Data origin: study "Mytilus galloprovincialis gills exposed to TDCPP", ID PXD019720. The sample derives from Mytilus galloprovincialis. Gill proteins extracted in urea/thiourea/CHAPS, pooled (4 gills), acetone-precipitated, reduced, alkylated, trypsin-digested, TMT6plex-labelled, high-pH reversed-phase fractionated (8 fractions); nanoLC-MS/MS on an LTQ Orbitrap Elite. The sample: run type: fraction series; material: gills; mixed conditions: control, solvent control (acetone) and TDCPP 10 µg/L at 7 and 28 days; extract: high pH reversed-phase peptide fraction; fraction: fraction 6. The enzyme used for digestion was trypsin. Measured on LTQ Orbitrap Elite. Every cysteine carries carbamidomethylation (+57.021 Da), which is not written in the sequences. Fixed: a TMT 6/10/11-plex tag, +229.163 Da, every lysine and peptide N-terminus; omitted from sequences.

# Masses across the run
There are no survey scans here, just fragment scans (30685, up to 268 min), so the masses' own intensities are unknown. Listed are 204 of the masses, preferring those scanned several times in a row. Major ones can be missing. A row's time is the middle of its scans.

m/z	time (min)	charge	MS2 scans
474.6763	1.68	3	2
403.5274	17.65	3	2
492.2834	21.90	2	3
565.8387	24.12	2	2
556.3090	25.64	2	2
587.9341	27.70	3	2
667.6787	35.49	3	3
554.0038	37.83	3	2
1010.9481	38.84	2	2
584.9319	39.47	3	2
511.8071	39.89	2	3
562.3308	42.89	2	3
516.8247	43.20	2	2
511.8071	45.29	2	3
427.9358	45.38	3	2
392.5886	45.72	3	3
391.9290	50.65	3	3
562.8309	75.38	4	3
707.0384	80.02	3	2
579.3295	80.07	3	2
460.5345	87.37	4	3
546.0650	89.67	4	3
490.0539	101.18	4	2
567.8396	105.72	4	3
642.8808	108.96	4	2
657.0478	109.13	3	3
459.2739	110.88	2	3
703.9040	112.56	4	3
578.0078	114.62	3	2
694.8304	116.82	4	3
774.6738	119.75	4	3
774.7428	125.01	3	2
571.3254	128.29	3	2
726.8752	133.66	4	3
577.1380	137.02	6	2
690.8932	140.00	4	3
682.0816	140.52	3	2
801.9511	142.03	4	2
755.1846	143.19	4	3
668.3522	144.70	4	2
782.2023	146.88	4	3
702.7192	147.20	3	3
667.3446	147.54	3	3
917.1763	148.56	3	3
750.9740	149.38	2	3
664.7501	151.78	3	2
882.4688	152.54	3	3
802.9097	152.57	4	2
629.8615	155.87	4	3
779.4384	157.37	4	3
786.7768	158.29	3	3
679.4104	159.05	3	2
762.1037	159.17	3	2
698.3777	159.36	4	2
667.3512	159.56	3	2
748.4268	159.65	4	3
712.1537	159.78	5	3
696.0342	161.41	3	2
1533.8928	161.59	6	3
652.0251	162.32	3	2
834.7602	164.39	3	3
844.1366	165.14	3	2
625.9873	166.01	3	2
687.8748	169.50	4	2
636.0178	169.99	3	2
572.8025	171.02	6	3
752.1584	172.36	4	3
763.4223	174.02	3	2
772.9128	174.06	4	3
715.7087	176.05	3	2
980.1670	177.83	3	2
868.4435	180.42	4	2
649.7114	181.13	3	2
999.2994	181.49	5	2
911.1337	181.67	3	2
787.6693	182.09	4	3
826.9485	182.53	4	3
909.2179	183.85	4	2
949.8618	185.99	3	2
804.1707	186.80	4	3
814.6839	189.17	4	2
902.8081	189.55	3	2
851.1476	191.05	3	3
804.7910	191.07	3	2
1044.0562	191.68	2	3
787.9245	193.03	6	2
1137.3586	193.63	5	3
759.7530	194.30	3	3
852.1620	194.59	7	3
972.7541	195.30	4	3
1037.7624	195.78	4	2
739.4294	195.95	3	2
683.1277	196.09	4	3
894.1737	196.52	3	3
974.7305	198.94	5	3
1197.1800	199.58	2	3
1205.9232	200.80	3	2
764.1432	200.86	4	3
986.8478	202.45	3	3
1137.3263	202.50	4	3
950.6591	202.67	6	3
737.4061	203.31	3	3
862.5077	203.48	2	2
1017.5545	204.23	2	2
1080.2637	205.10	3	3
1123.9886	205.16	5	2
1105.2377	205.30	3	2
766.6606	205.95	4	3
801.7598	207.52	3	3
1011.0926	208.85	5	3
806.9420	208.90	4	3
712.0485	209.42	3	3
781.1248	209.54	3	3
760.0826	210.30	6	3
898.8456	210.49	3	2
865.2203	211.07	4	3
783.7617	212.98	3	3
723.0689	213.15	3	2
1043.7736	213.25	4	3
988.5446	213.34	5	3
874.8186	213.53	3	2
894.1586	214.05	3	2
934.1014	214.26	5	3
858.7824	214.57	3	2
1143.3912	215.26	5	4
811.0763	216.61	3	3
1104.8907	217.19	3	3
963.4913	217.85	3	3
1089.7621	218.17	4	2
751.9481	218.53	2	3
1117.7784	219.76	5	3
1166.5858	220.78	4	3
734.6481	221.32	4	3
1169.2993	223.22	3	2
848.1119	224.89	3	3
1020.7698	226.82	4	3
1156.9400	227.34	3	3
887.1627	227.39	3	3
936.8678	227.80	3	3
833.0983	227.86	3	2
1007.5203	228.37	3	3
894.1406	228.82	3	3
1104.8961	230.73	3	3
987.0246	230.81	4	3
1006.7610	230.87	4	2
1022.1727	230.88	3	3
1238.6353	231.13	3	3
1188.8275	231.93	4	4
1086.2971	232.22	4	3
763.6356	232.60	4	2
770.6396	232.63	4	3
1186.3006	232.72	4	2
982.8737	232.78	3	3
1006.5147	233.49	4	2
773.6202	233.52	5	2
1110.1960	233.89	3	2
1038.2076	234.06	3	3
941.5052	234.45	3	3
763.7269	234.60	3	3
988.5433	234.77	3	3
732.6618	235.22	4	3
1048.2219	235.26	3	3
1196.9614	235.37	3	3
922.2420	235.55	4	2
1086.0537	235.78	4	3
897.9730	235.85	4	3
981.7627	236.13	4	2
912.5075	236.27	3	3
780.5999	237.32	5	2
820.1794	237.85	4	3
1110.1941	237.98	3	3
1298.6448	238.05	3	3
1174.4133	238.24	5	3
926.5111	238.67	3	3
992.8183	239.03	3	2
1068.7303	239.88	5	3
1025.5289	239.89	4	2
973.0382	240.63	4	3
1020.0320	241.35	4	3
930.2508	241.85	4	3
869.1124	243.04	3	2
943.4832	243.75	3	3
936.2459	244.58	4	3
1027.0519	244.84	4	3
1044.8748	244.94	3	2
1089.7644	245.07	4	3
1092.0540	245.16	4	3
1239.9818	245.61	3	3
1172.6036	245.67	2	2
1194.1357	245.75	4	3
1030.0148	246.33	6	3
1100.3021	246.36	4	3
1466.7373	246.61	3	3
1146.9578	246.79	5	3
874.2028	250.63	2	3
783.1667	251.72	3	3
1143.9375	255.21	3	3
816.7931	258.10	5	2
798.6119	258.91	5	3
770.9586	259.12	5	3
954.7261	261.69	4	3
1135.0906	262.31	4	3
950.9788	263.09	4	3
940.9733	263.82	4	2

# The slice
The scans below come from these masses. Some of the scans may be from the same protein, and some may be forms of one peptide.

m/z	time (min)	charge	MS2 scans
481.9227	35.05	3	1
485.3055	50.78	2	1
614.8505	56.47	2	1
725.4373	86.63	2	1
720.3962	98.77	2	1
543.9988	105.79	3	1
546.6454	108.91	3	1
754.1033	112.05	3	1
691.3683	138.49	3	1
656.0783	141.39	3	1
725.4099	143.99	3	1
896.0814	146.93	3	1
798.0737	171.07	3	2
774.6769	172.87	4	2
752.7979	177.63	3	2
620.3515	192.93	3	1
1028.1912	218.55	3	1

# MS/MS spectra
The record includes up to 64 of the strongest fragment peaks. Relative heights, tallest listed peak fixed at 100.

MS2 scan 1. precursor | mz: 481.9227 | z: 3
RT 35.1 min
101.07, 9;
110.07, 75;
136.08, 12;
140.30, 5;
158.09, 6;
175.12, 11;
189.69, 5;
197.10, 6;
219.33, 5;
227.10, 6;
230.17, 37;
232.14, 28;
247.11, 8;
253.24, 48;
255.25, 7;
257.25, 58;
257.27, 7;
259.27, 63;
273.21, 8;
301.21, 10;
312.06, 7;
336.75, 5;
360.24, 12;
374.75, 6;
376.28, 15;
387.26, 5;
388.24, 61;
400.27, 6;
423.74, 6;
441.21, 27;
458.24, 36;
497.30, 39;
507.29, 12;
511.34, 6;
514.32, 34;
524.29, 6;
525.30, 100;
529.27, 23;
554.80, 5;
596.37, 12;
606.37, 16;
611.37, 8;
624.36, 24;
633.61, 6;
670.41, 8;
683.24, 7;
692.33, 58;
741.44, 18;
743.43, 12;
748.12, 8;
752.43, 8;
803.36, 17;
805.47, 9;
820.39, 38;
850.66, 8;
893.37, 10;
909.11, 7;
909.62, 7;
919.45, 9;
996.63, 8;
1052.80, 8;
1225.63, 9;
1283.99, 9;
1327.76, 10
Top candidate: ASHVQYAPEGR
Probability: 99%
Other possibilities: none in contention
Source protein: Uncharacterized protein (MGAL_10B029245, A0A8B6F6B7)
Explained peaks:
imm Q 101.07
imm H 110.07
imm Y 136.08
y1-NH3 158.09
y1 175.12
int(PE) 227.10
intact tag 230.17
y2 232.14
a1 273.21
b1 301.21
a2 360.24
b2 388.24
y4-NH3 441.21
y4 458.24
a3 497.30
b3-H2O 507.29
b3 525.30
y5 529.27
a4 596.37
b4 624.36
y6 692.33
b5 752.43
y7-NH3 803.36
y7 820.39
y8 919.45

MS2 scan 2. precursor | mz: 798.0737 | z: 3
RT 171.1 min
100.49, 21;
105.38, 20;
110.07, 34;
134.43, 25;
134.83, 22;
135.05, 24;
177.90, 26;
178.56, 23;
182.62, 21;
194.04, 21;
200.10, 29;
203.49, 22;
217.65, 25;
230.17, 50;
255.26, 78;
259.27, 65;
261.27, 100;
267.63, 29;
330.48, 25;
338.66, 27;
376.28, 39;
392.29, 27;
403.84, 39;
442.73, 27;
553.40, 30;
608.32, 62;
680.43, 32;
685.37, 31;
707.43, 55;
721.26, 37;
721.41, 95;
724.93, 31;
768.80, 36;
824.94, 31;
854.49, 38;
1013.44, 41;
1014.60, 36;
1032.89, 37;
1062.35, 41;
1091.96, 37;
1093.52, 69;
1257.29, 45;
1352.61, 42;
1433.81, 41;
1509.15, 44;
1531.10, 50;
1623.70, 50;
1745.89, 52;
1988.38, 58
Top candidate: SQYLPCDYNAPFPSFK
Probability: 90%
Other possibilities: none in contention
Source protein: Link domain-containing protein (MGAL_10B058414, A0A8B6BRW7)
Explained peaks:
intact tag 230.17
y1 376.28
b3 608.32
y4 707.43
int(PCDYNA) 721.26
b4 721.41
y5 854.49
b7 1093.52
b9-H2O 1352.61

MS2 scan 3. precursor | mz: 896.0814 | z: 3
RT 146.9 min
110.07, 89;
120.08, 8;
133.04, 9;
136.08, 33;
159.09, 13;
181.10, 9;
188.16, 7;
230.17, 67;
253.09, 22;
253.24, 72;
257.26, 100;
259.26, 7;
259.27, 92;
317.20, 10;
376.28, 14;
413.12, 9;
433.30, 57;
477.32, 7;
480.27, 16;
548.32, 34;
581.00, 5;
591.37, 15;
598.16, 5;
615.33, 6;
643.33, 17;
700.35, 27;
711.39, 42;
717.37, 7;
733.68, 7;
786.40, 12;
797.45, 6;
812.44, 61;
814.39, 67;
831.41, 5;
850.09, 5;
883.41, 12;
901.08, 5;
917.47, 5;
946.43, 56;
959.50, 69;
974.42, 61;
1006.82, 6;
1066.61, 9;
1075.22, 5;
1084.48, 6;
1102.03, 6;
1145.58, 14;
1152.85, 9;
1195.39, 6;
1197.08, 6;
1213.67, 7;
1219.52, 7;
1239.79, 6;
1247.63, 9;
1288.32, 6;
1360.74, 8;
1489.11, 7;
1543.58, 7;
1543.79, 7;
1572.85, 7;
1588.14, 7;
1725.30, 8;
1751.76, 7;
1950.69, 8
Top candidate: SYYGNCHDVDTWFTYDGK
Probability: 99%
Other possibilities: none in contention
Source protein: Uncharacterized protein (MGAL_10B025309, A0A8B6GM70)
Explained peaks:
imm H 110.07
imm F 120.08
imm C(cam) 133.04
imm Y 136.08
imm W 159.09
intact tag 230.17
int(HD) 253.09
b1 317.20
y1 376.28
int(CHD) 413.12
y2 433.30
b2 480.27
y3 548.32
a3 615.33
b3 643.33
b4 700.35
y4 711.39
a5 786.40
y5 812.44
b5 814.39
a6 946.43
y6 959.50
b6 974.42
y7 1145.58

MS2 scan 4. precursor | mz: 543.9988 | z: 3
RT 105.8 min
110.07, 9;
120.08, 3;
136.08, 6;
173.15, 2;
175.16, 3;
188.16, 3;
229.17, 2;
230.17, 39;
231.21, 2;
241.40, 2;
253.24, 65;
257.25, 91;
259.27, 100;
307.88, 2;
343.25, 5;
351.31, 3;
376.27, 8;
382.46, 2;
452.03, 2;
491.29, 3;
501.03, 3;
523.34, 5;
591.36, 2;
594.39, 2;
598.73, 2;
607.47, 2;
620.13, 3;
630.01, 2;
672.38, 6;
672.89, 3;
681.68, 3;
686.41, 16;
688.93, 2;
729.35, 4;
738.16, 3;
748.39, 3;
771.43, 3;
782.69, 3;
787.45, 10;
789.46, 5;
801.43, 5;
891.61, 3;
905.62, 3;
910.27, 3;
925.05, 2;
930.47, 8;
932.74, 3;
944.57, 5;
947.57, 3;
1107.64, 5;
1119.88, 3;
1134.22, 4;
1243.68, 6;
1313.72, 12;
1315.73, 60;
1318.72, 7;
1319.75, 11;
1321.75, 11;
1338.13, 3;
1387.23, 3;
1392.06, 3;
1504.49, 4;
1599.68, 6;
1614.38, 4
Top candidate: LKEDYFK
Probability: 90%
Other possibilities: none in contention
Source protein: glutathione transferase (MGAL_10B052408, A0A8B6CC47)
Explained peaks:
imm F 120.08
imm Y 136.08
intact tag 230.17
b1 343.25
y1 376.27
y2 523.34
y3 686.41
y4 801.43
y5 930.47
b4 944.57
b5 1107.64

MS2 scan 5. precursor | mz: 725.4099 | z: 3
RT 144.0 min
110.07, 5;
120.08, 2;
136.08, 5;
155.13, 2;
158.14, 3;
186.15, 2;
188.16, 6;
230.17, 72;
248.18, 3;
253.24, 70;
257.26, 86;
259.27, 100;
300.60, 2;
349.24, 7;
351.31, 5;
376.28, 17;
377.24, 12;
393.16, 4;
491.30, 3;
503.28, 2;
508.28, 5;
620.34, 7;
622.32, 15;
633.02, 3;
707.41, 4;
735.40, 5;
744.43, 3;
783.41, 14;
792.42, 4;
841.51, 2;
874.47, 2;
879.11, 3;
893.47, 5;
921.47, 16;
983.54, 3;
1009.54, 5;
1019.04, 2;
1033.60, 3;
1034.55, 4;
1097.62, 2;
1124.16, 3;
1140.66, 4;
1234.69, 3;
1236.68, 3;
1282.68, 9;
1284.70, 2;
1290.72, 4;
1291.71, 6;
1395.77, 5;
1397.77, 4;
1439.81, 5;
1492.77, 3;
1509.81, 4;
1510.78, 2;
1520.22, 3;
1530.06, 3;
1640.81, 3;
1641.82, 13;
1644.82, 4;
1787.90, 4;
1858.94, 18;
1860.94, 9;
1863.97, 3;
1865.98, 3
Top candidate: FMNLGEIKYEDK
Probability: 99%
Other possibilities: none in contention
Source protein: Lupus La protein (MGAL_10B084019, A0A8B6G660)
Explained peaks:
imm F 120.08
imm Y 136.08
intact tag 230.17
a1 349.24
y1 376.28
b1 377.24
y2 491.30
b2 508.28
y3 620.34
b3 622.32
a4 707.41
b4 735.40
y4 783.41
b5 792.42
a6 893.47
b6 921.47
b7 1034.55
y5 1140.66
y8 1439.81

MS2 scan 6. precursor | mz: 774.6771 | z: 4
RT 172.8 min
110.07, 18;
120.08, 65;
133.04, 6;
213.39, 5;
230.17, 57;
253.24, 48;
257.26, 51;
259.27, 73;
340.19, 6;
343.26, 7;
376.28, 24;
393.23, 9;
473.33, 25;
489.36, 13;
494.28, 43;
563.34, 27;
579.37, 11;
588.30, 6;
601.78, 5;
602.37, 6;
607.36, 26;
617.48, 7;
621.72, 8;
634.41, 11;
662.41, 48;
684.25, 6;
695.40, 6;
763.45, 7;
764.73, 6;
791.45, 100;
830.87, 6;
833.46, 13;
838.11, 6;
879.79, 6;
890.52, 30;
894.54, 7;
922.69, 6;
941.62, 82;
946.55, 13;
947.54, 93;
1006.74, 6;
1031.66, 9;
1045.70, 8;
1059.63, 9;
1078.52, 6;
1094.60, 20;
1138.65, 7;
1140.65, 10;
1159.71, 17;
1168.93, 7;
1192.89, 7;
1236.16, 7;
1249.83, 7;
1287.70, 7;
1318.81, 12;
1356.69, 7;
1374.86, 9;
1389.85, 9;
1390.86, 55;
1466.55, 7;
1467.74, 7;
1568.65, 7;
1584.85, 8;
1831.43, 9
Top candidate: LYGVEVGFFDCGILHEAKEPK
Probability: 99%
Other possibilities: none in contention
Source protein: Thioredoxin domain-containing protein (MGAL_10B068796, A0A8B6HM16)
Explained peaks:
imm H 110.07
imm F 120.08
imm C(cam) 133.04
intact tag 230.17
b1 343.26
y1 376.28
y2 473.33
b3 563.34
y3 602.37
a4 634.41
b4 662.41
int(HEAK) 695.40
a5 763.45
b5 791.45
b6 890.52
y4-H2O 941.62
b7 947.54
b8 1094.60
y6 1159.71
b10 1356.69

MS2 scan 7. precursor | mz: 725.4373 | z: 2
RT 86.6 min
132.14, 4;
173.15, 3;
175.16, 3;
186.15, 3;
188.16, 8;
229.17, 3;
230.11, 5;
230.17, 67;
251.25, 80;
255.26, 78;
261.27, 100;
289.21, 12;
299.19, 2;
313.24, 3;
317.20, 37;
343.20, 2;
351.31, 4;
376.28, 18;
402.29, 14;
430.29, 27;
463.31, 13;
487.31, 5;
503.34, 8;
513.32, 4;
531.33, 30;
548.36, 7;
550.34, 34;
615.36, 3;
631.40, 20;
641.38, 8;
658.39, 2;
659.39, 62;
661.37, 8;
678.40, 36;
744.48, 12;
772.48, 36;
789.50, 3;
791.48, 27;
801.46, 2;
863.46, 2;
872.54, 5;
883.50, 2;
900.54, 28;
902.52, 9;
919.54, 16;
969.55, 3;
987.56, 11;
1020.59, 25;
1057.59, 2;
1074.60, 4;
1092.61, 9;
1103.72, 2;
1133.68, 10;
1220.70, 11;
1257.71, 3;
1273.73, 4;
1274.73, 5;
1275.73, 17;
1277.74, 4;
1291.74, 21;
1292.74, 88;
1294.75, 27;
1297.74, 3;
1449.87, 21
Top candidate: SITQIQSSK
Probability: 99%
Other possibilities: none in contention
Source protein: Link domain-containing protein (MGAL_10B058414, A0A8B6BRW7)
Explained peaks:
int(TQ) 230.11
intact tag 230.17
a1 289.21
b1 317.20
int(ITQ) 343.20
y1 376.28
a2 402.29
b2 430.29
y2 463.31
a3 503.34
b3-H2O 513.32
b3 531.33
y3 550.34
a4 631.40
b4-H2O 641.38
b4 659.39
y4-NH3 661.37
y4 678.40
a5 744.48
b5 772.48
y5 791.48
a6 872.54
b6-NH3 883.50
b6 900.54
y6-NH3 902.52
y6 919.54
b7-H2O 969.55
b7 987.56
y7 1020.59
b8 1074.60
y8 1133.68
parent 1449.87

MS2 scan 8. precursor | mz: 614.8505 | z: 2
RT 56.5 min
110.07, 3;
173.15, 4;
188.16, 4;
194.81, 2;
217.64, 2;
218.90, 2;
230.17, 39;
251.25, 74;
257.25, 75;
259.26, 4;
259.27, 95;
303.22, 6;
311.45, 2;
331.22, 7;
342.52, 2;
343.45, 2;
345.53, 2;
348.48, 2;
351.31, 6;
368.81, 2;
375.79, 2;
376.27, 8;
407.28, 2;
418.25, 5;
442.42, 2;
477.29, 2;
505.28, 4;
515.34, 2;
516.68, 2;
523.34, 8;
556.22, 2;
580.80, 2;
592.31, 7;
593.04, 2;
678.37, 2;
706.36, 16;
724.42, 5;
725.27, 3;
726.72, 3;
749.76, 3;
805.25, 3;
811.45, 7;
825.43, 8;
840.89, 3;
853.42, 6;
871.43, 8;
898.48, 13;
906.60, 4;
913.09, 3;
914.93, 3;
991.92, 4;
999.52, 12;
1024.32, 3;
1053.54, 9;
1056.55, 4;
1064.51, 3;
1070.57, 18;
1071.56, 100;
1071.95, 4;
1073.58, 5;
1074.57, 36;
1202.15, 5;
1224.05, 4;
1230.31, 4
Top candidate: TSSSNFK
Probability: 90%
Other possibilities: none in contention
Source protein: Link domain-containing protein (MGAL_10B058414, A0A8B6BRW7)
Explained peaks:
intact tag 230.17
a1 303.22
b1 331.22
y1 376.27
b2 418.25
a3 477.29
b3 505.28
y2 523.34
b4 592.31
a5 678.37
b5 706.36
y4 724.42
y5 811.45
a6 825.43
b6 853.42
y6 898.48

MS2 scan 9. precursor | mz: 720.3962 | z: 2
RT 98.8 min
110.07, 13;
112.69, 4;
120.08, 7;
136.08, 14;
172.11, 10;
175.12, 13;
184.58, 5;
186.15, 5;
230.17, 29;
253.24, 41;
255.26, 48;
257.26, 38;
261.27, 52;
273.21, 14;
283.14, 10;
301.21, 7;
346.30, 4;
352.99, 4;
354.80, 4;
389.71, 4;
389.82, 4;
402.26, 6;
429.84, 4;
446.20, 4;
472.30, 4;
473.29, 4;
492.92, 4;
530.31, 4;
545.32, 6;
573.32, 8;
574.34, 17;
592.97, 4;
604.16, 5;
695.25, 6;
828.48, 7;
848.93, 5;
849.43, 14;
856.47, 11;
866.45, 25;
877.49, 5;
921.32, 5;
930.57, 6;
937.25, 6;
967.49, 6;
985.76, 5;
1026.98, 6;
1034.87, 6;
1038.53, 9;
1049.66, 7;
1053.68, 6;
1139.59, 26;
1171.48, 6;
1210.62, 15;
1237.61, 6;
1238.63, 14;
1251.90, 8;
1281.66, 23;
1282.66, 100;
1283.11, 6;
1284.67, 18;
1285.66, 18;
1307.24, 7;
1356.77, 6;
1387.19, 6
Top candidate: ATATPGQYFVR
Probability: 99%
Other possibilities: none in contention
Source protein: Nuclear pore complex protein Nup153 (MGAL_10B040306, A0A8B6EHC8)
Explained peaks:
imm F 120.08
imm Y 136.08
y1 175.12
intact tag 230.17
a1 273.21
int(PGQ) 283.14
b1 301.21
b2 402.26
int(PGQY) 446.20
b3 473.29
b4 574.34
a7 828.48
y7-NH3 849.43
b7 856.47
y7 866.45
y8 967.49
y9 1038.53
y10 1139.59

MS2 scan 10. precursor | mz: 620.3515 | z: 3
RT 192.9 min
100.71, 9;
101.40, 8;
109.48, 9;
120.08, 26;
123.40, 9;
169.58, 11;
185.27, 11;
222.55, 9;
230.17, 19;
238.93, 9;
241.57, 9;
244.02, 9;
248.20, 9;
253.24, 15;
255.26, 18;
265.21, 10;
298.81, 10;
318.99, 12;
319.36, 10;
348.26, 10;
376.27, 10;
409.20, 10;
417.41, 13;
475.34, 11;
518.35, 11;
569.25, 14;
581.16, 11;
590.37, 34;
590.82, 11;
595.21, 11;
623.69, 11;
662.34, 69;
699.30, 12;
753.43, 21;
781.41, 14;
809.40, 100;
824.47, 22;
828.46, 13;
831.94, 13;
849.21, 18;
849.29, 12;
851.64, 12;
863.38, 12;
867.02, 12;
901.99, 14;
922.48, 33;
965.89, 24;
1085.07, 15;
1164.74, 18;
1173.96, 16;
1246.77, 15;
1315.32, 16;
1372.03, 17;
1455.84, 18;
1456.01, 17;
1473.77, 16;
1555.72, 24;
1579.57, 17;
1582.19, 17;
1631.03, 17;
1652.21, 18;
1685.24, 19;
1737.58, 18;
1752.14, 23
Top candidate: TEAMFLLAYDVK
Probability: 99%
Other possibilities: none in contention
Source protein: Uncharacterized protein (MGAL_10B080772, A0A8B6E1M7)
Explained peaks:
imm F 120.08
intact tag 230.17
y1 376.27
y2 475.34
y3 590.37
b4 662.34
y4 753.43
a5 781.41
b5 809.40
y5 824.47
b6 922.48

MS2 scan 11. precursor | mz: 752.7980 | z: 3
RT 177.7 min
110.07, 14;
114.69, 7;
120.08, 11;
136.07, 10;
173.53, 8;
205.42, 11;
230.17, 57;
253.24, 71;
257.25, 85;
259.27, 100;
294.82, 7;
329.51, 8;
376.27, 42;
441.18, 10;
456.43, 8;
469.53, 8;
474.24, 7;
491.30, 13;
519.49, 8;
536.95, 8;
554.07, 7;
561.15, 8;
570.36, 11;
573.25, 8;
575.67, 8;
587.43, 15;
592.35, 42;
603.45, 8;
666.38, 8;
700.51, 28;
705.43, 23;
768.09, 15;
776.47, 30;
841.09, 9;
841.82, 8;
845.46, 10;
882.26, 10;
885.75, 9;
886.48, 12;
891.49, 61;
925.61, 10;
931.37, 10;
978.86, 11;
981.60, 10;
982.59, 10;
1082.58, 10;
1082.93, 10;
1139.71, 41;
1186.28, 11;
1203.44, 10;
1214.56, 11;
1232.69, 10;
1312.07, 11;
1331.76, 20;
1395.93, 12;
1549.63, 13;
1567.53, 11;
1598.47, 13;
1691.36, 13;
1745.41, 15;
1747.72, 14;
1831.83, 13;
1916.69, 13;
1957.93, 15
Top candidate: KLPQVDLIDALTDK
Probability: 99%
Other possibilities: none in contention
Source protein: Thioredoxin domain-containing protein (MGAL_10B068796, A0A8B6HM16)
Explained peaks:
intact tag 230.17
y1 376.27
y2 491.30
b6(2+) 570.36
b1 587.43
y3 592.35
y10(2+) 666.38
b2 700.51
y4 705.43
y5 776.47
y6 891.49
b4 925.61
b6 1139.71
y9 1232.69
y10 1331.76

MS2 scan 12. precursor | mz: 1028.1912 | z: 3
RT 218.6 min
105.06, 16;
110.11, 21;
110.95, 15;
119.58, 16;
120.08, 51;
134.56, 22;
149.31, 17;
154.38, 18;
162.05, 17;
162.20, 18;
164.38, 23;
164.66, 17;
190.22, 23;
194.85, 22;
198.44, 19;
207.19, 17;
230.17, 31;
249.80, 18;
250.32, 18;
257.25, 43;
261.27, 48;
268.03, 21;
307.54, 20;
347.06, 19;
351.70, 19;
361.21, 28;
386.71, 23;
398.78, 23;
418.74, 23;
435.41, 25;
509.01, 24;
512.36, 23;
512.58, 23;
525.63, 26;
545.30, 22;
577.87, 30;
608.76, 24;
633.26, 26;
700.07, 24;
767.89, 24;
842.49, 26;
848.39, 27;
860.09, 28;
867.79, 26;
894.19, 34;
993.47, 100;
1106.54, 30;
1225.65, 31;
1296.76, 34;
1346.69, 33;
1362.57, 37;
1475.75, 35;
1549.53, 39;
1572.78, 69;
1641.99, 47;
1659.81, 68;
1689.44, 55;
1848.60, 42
Top candidate: MPSWFDIFGLSPESPSDEEGIKR
Probability: 90%
Other possibilities: none in contention
Source protein: palmitoyl-protein hydrolase (MGAL_10B026947, A0A8B6FV51)
Explained peaks:
imm F 120.08
intact tag 230.17
b1 361.21
b3 545.30
int(PSWFD) 633.26
b6 993.47
b7 1106.54
y10 1346.69
y11 1475.75
y12 1572.78
y13 1659.81

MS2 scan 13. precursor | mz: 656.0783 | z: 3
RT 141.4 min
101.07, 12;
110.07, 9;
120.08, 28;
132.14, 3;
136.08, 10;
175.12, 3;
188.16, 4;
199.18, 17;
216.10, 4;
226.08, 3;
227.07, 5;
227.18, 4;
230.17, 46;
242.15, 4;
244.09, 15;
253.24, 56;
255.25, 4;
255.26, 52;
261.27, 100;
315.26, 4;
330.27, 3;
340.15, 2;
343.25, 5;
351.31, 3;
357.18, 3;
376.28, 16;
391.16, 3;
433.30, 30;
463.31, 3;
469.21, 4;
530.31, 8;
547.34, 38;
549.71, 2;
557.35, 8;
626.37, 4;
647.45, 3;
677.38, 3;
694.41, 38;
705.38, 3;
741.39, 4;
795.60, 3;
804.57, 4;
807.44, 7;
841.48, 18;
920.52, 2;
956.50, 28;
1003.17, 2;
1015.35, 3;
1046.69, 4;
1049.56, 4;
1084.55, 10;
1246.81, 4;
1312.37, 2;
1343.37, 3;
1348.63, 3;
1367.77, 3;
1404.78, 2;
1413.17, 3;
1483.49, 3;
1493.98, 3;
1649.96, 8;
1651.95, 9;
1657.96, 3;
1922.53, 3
Top candidate: LVDYSIEIAKK
Probability: 90%
Other possibilities: none in contention
Source protein: Link domain-containing protein (MGAL_10B058414, A0A8B6BRW7)
Explained peaks:
imm Y 136.08
intact tag 230.17
a1 315.26
b1 343.25
y1 376.28
b3 557.35
y3 804.57
b5 807.44
b6 920.52
y5 1046.69
b7 1049.56
y7 1246.81

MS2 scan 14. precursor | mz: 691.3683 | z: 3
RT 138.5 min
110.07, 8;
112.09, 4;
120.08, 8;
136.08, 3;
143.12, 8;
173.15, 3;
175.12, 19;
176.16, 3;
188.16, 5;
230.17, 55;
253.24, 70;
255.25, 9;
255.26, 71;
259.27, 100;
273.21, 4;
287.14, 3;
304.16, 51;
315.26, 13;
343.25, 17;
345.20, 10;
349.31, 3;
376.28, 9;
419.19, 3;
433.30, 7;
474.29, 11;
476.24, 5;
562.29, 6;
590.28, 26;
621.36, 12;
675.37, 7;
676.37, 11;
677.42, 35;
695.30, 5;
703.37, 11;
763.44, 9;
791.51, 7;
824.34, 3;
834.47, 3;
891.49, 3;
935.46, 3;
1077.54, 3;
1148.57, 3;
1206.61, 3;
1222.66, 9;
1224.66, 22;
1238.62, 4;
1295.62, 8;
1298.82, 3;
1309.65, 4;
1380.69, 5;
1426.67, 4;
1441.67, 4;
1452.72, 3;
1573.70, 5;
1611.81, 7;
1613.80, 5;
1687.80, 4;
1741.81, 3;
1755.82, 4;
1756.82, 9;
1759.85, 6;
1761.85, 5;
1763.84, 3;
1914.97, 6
Top candidate: LMFAAAGKEFEDER
Probability: 99%
Other possibilities: none in contention
Source protein: Prostaglandin-H2 D-isomerase / glutathione transferase (MGAL_10B038713, A0A8B6HD59)
Explained peaks:
imm R-NH3 112.09
imm F 120.08
y1 175.12
intact tag 230.17
y2-NH3 287.14
y2 304.16
a1 315.26
b1 343.25
y3 419.19
b2 474.29
b3 621.36
y5 695.30
b5 763.44
y6 824.34
b6 834.47
b7 891.49
y8 1238.62
y9 1309.65
y10 1380.69

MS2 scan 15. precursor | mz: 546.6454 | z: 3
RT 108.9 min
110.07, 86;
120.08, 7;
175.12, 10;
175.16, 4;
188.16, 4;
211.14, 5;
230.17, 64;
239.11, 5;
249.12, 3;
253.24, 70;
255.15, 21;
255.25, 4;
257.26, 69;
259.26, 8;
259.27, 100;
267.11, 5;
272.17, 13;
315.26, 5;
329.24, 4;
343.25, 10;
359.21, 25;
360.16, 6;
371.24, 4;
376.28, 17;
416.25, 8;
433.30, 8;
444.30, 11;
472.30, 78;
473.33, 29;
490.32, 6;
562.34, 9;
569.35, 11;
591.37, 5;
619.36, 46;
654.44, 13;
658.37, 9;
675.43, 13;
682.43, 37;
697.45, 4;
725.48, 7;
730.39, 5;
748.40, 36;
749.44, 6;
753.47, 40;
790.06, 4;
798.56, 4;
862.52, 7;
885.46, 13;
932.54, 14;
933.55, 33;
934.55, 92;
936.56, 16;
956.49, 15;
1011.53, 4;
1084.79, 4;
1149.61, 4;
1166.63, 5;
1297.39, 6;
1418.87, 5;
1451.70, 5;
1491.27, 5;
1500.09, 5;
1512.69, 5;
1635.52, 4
Top candidate: EIPIAHETFVPR
Probability: 99%
Other possibilities: none in contention
Source protein: Nuclear pore complex protein Nup153 (MGAL_10B040306, A0A8B6EHC8)
Explained peaks:
imm H 110.07
imm F 120.08
y1 175.12
intact tag 230.17
y2-NH3 255.15
y2 272.17
b1 359.21
y3 371.24
a2 444.30
b2 472.30
b3 569.35
y5 619.36
a4 654.44
b4 682.43
a5 725.48
y6-H2O 730.39
y6 748.40
b5 753.47
y7 885.46
y8 956.49
y10-NH3 1149.61
y10 1166.63

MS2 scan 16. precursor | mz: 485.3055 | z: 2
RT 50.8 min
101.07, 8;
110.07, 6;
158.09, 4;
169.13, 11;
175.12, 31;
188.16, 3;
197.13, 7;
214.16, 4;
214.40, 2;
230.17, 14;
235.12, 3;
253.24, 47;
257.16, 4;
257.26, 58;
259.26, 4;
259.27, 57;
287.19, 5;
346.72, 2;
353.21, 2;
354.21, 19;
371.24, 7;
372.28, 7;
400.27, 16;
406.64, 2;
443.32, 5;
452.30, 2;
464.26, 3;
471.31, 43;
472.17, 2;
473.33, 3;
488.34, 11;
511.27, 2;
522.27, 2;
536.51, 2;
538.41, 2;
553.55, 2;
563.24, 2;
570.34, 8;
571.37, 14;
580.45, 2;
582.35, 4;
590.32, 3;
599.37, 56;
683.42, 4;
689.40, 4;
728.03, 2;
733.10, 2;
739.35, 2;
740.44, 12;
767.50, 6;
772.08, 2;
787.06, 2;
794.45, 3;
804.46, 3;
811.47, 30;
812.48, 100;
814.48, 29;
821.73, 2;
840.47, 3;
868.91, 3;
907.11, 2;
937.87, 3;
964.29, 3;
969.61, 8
Top candidate: GLAQPVR
Probability: 90%
Other possibilities: none in contention
Source protein: glutathione transferase (MGAL_10B052408, A0A8B6CC47)
Explained peaks:
imm Q 101.07
y1-NH3 158.09
y1 175.12
intact tag 230.17
y2-NH3 257.16
b1 287.19
y3-NH3 354.21
y3 371.24
a2 372.28
b2 400.27
a3 443.32
b3 471.31
y5 570.34
a4 571.37
b4-NH3 582.35
b4 599.37
y6 683.42
parent 969.61

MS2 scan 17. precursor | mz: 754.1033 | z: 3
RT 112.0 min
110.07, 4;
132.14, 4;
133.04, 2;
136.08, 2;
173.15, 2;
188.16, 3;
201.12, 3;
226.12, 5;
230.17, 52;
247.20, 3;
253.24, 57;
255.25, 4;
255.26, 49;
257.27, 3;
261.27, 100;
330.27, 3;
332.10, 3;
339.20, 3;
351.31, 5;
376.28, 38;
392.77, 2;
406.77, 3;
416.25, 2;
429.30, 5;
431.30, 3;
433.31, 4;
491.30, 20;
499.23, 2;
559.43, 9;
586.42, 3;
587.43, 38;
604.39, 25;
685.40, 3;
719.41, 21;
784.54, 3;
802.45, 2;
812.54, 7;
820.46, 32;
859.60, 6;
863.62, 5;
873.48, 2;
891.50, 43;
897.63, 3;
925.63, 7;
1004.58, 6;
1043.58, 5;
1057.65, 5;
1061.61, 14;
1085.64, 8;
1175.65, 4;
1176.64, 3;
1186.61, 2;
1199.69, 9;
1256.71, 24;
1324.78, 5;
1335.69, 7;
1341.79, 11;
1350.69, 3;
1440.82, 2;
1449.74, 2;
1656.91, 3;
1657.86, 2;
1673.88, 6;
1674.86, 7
Top candidate: KPQLCNGLATDIDK
Probability: 99%
Other possibilities: none in contention
Source protein: Link domain-containing protein (MGAL_10B058414, A0A8B6BRW7)
Explained peaks:
imm C(cam) 133.04
int(PQ) 226.12
intact tag 230.17
int(CNG) 332.10
int(PQL) 339.20
y1 376.28
b3(2+) 406.77
y2 491.30
int(PQLC) 499.23
a1 559.43
b1 587.43
y3 604.39
b8(2+) 685.40
y4 719.41
a3 784.54
y5-H2O 802.45
b3 812.54
y5 820.46
y6-H2O 873.48
y6 891.50
a4 897.63
b4 925.63
y7 1004.58
y8 1061.61
b5 1085.64
y9 1175.65
b6 1199.69
b7 1256.71
y10 1335.69
b11 1656.91
y13 1673.88

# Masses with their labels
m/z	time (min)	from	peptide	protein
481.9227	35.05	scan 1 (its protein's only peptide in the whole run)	ASHVQYAPEGR	Uncharacterized protein (A0A8B6F6B7) (rests on one peptide)
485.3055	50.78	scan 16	GLAQPVR	glutathione transferase (A0A8B6CC47)
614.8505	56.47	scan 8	TSSSNFK	Link domain-containing protein (A0A8B6BRW7)
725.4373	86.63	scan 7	SITQIQSSK	Link domain-containing protein (A0A8B6BRW7)
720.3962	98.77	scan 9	ATATPGQYFVR	Nuclear pore complex protein Nup153 (A0A8B6EHC8)
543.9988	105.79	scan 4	LKEDYFK	glutathione transferase (A0A8B6CC47)
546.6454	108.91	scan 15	EIPIAHETFVPR	Nuclear pore complex protein Nup153 (A0A8B6EHC8)
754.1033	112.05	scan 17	KPQLCNGLATDIDK	Link domain-containing protein (A0A8B6BRW7)
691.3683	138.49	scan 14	LMFAAAGKEFEDER	Prostaglandin-H2 D-isomerase / glutathione transferase (A0A8B6HD59)
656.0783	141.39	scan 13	LVDYSIEIAKK	Link domain-containing protein (A0A8B6BRW7)
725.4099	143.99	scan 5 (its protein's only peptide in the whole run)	FMNLGEIKYEDK	Lupus La protein (A0A8B6G660) (rests on one peptide)
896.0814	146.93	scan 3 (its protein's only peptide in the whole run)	SYYGNCHDVDTWFTYDGK	Uncharacterized protein (A0A8B6GM70) (rests on one peptide)
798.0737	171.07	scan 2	SQYLPCDYNAPFPSFK	Link domain-containing protein (A0A8B6BRW7)
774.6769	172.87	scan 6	LYGVEVGFFDCGILHEAKEPK	Thioredoxin domain-containing protein (A0A8B6HM16)
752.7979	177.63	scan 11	KLPQVDLIDALTDK	Thioredoxin domain-containing protein (A0A8B6HM16)
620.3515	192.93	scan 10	TEAMFLLAYDVK	Uncharacterized protein (A0A8B6E1M7)
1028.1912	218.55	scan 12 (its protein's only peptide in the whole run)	MPSWFDIFGLSPESPSDEEGIKR	palmitoyl-protein hydrolase (A0A8B6FV51) (rests on one peptide)

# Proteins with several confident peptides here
- Scans 2, 7, 8, 13 and 17: 5 peptides of Link domain-containing protein (MGAL_10B058414, A0A8B6BRW7). These scans cover residues 233-239, 306-321, 517-527, 652-660 and 712-725 of its 1078 residues.
- Scans 4 and 16: 2 peptides of glutathione transferase (MGAL_10B052408, A0A8B6CC47). These scans cover residues 11-17 and 122-128 of its 215 residues.
- Scans 6 and 11: 2 peptides of Thioredoxin domain-containing protein (MGAL_10B068796, A0A8B6HM16). These scans cover residues 80-100 and 432-445 of its 918 residues.
- Scans 9 and 15: 2 peptides of Nuclear pore complex protein Nup153 (MGAL_10B040306, A0A8B6EHC8). These scans cover residues 527-537 and 789-800 of its 1975 residues.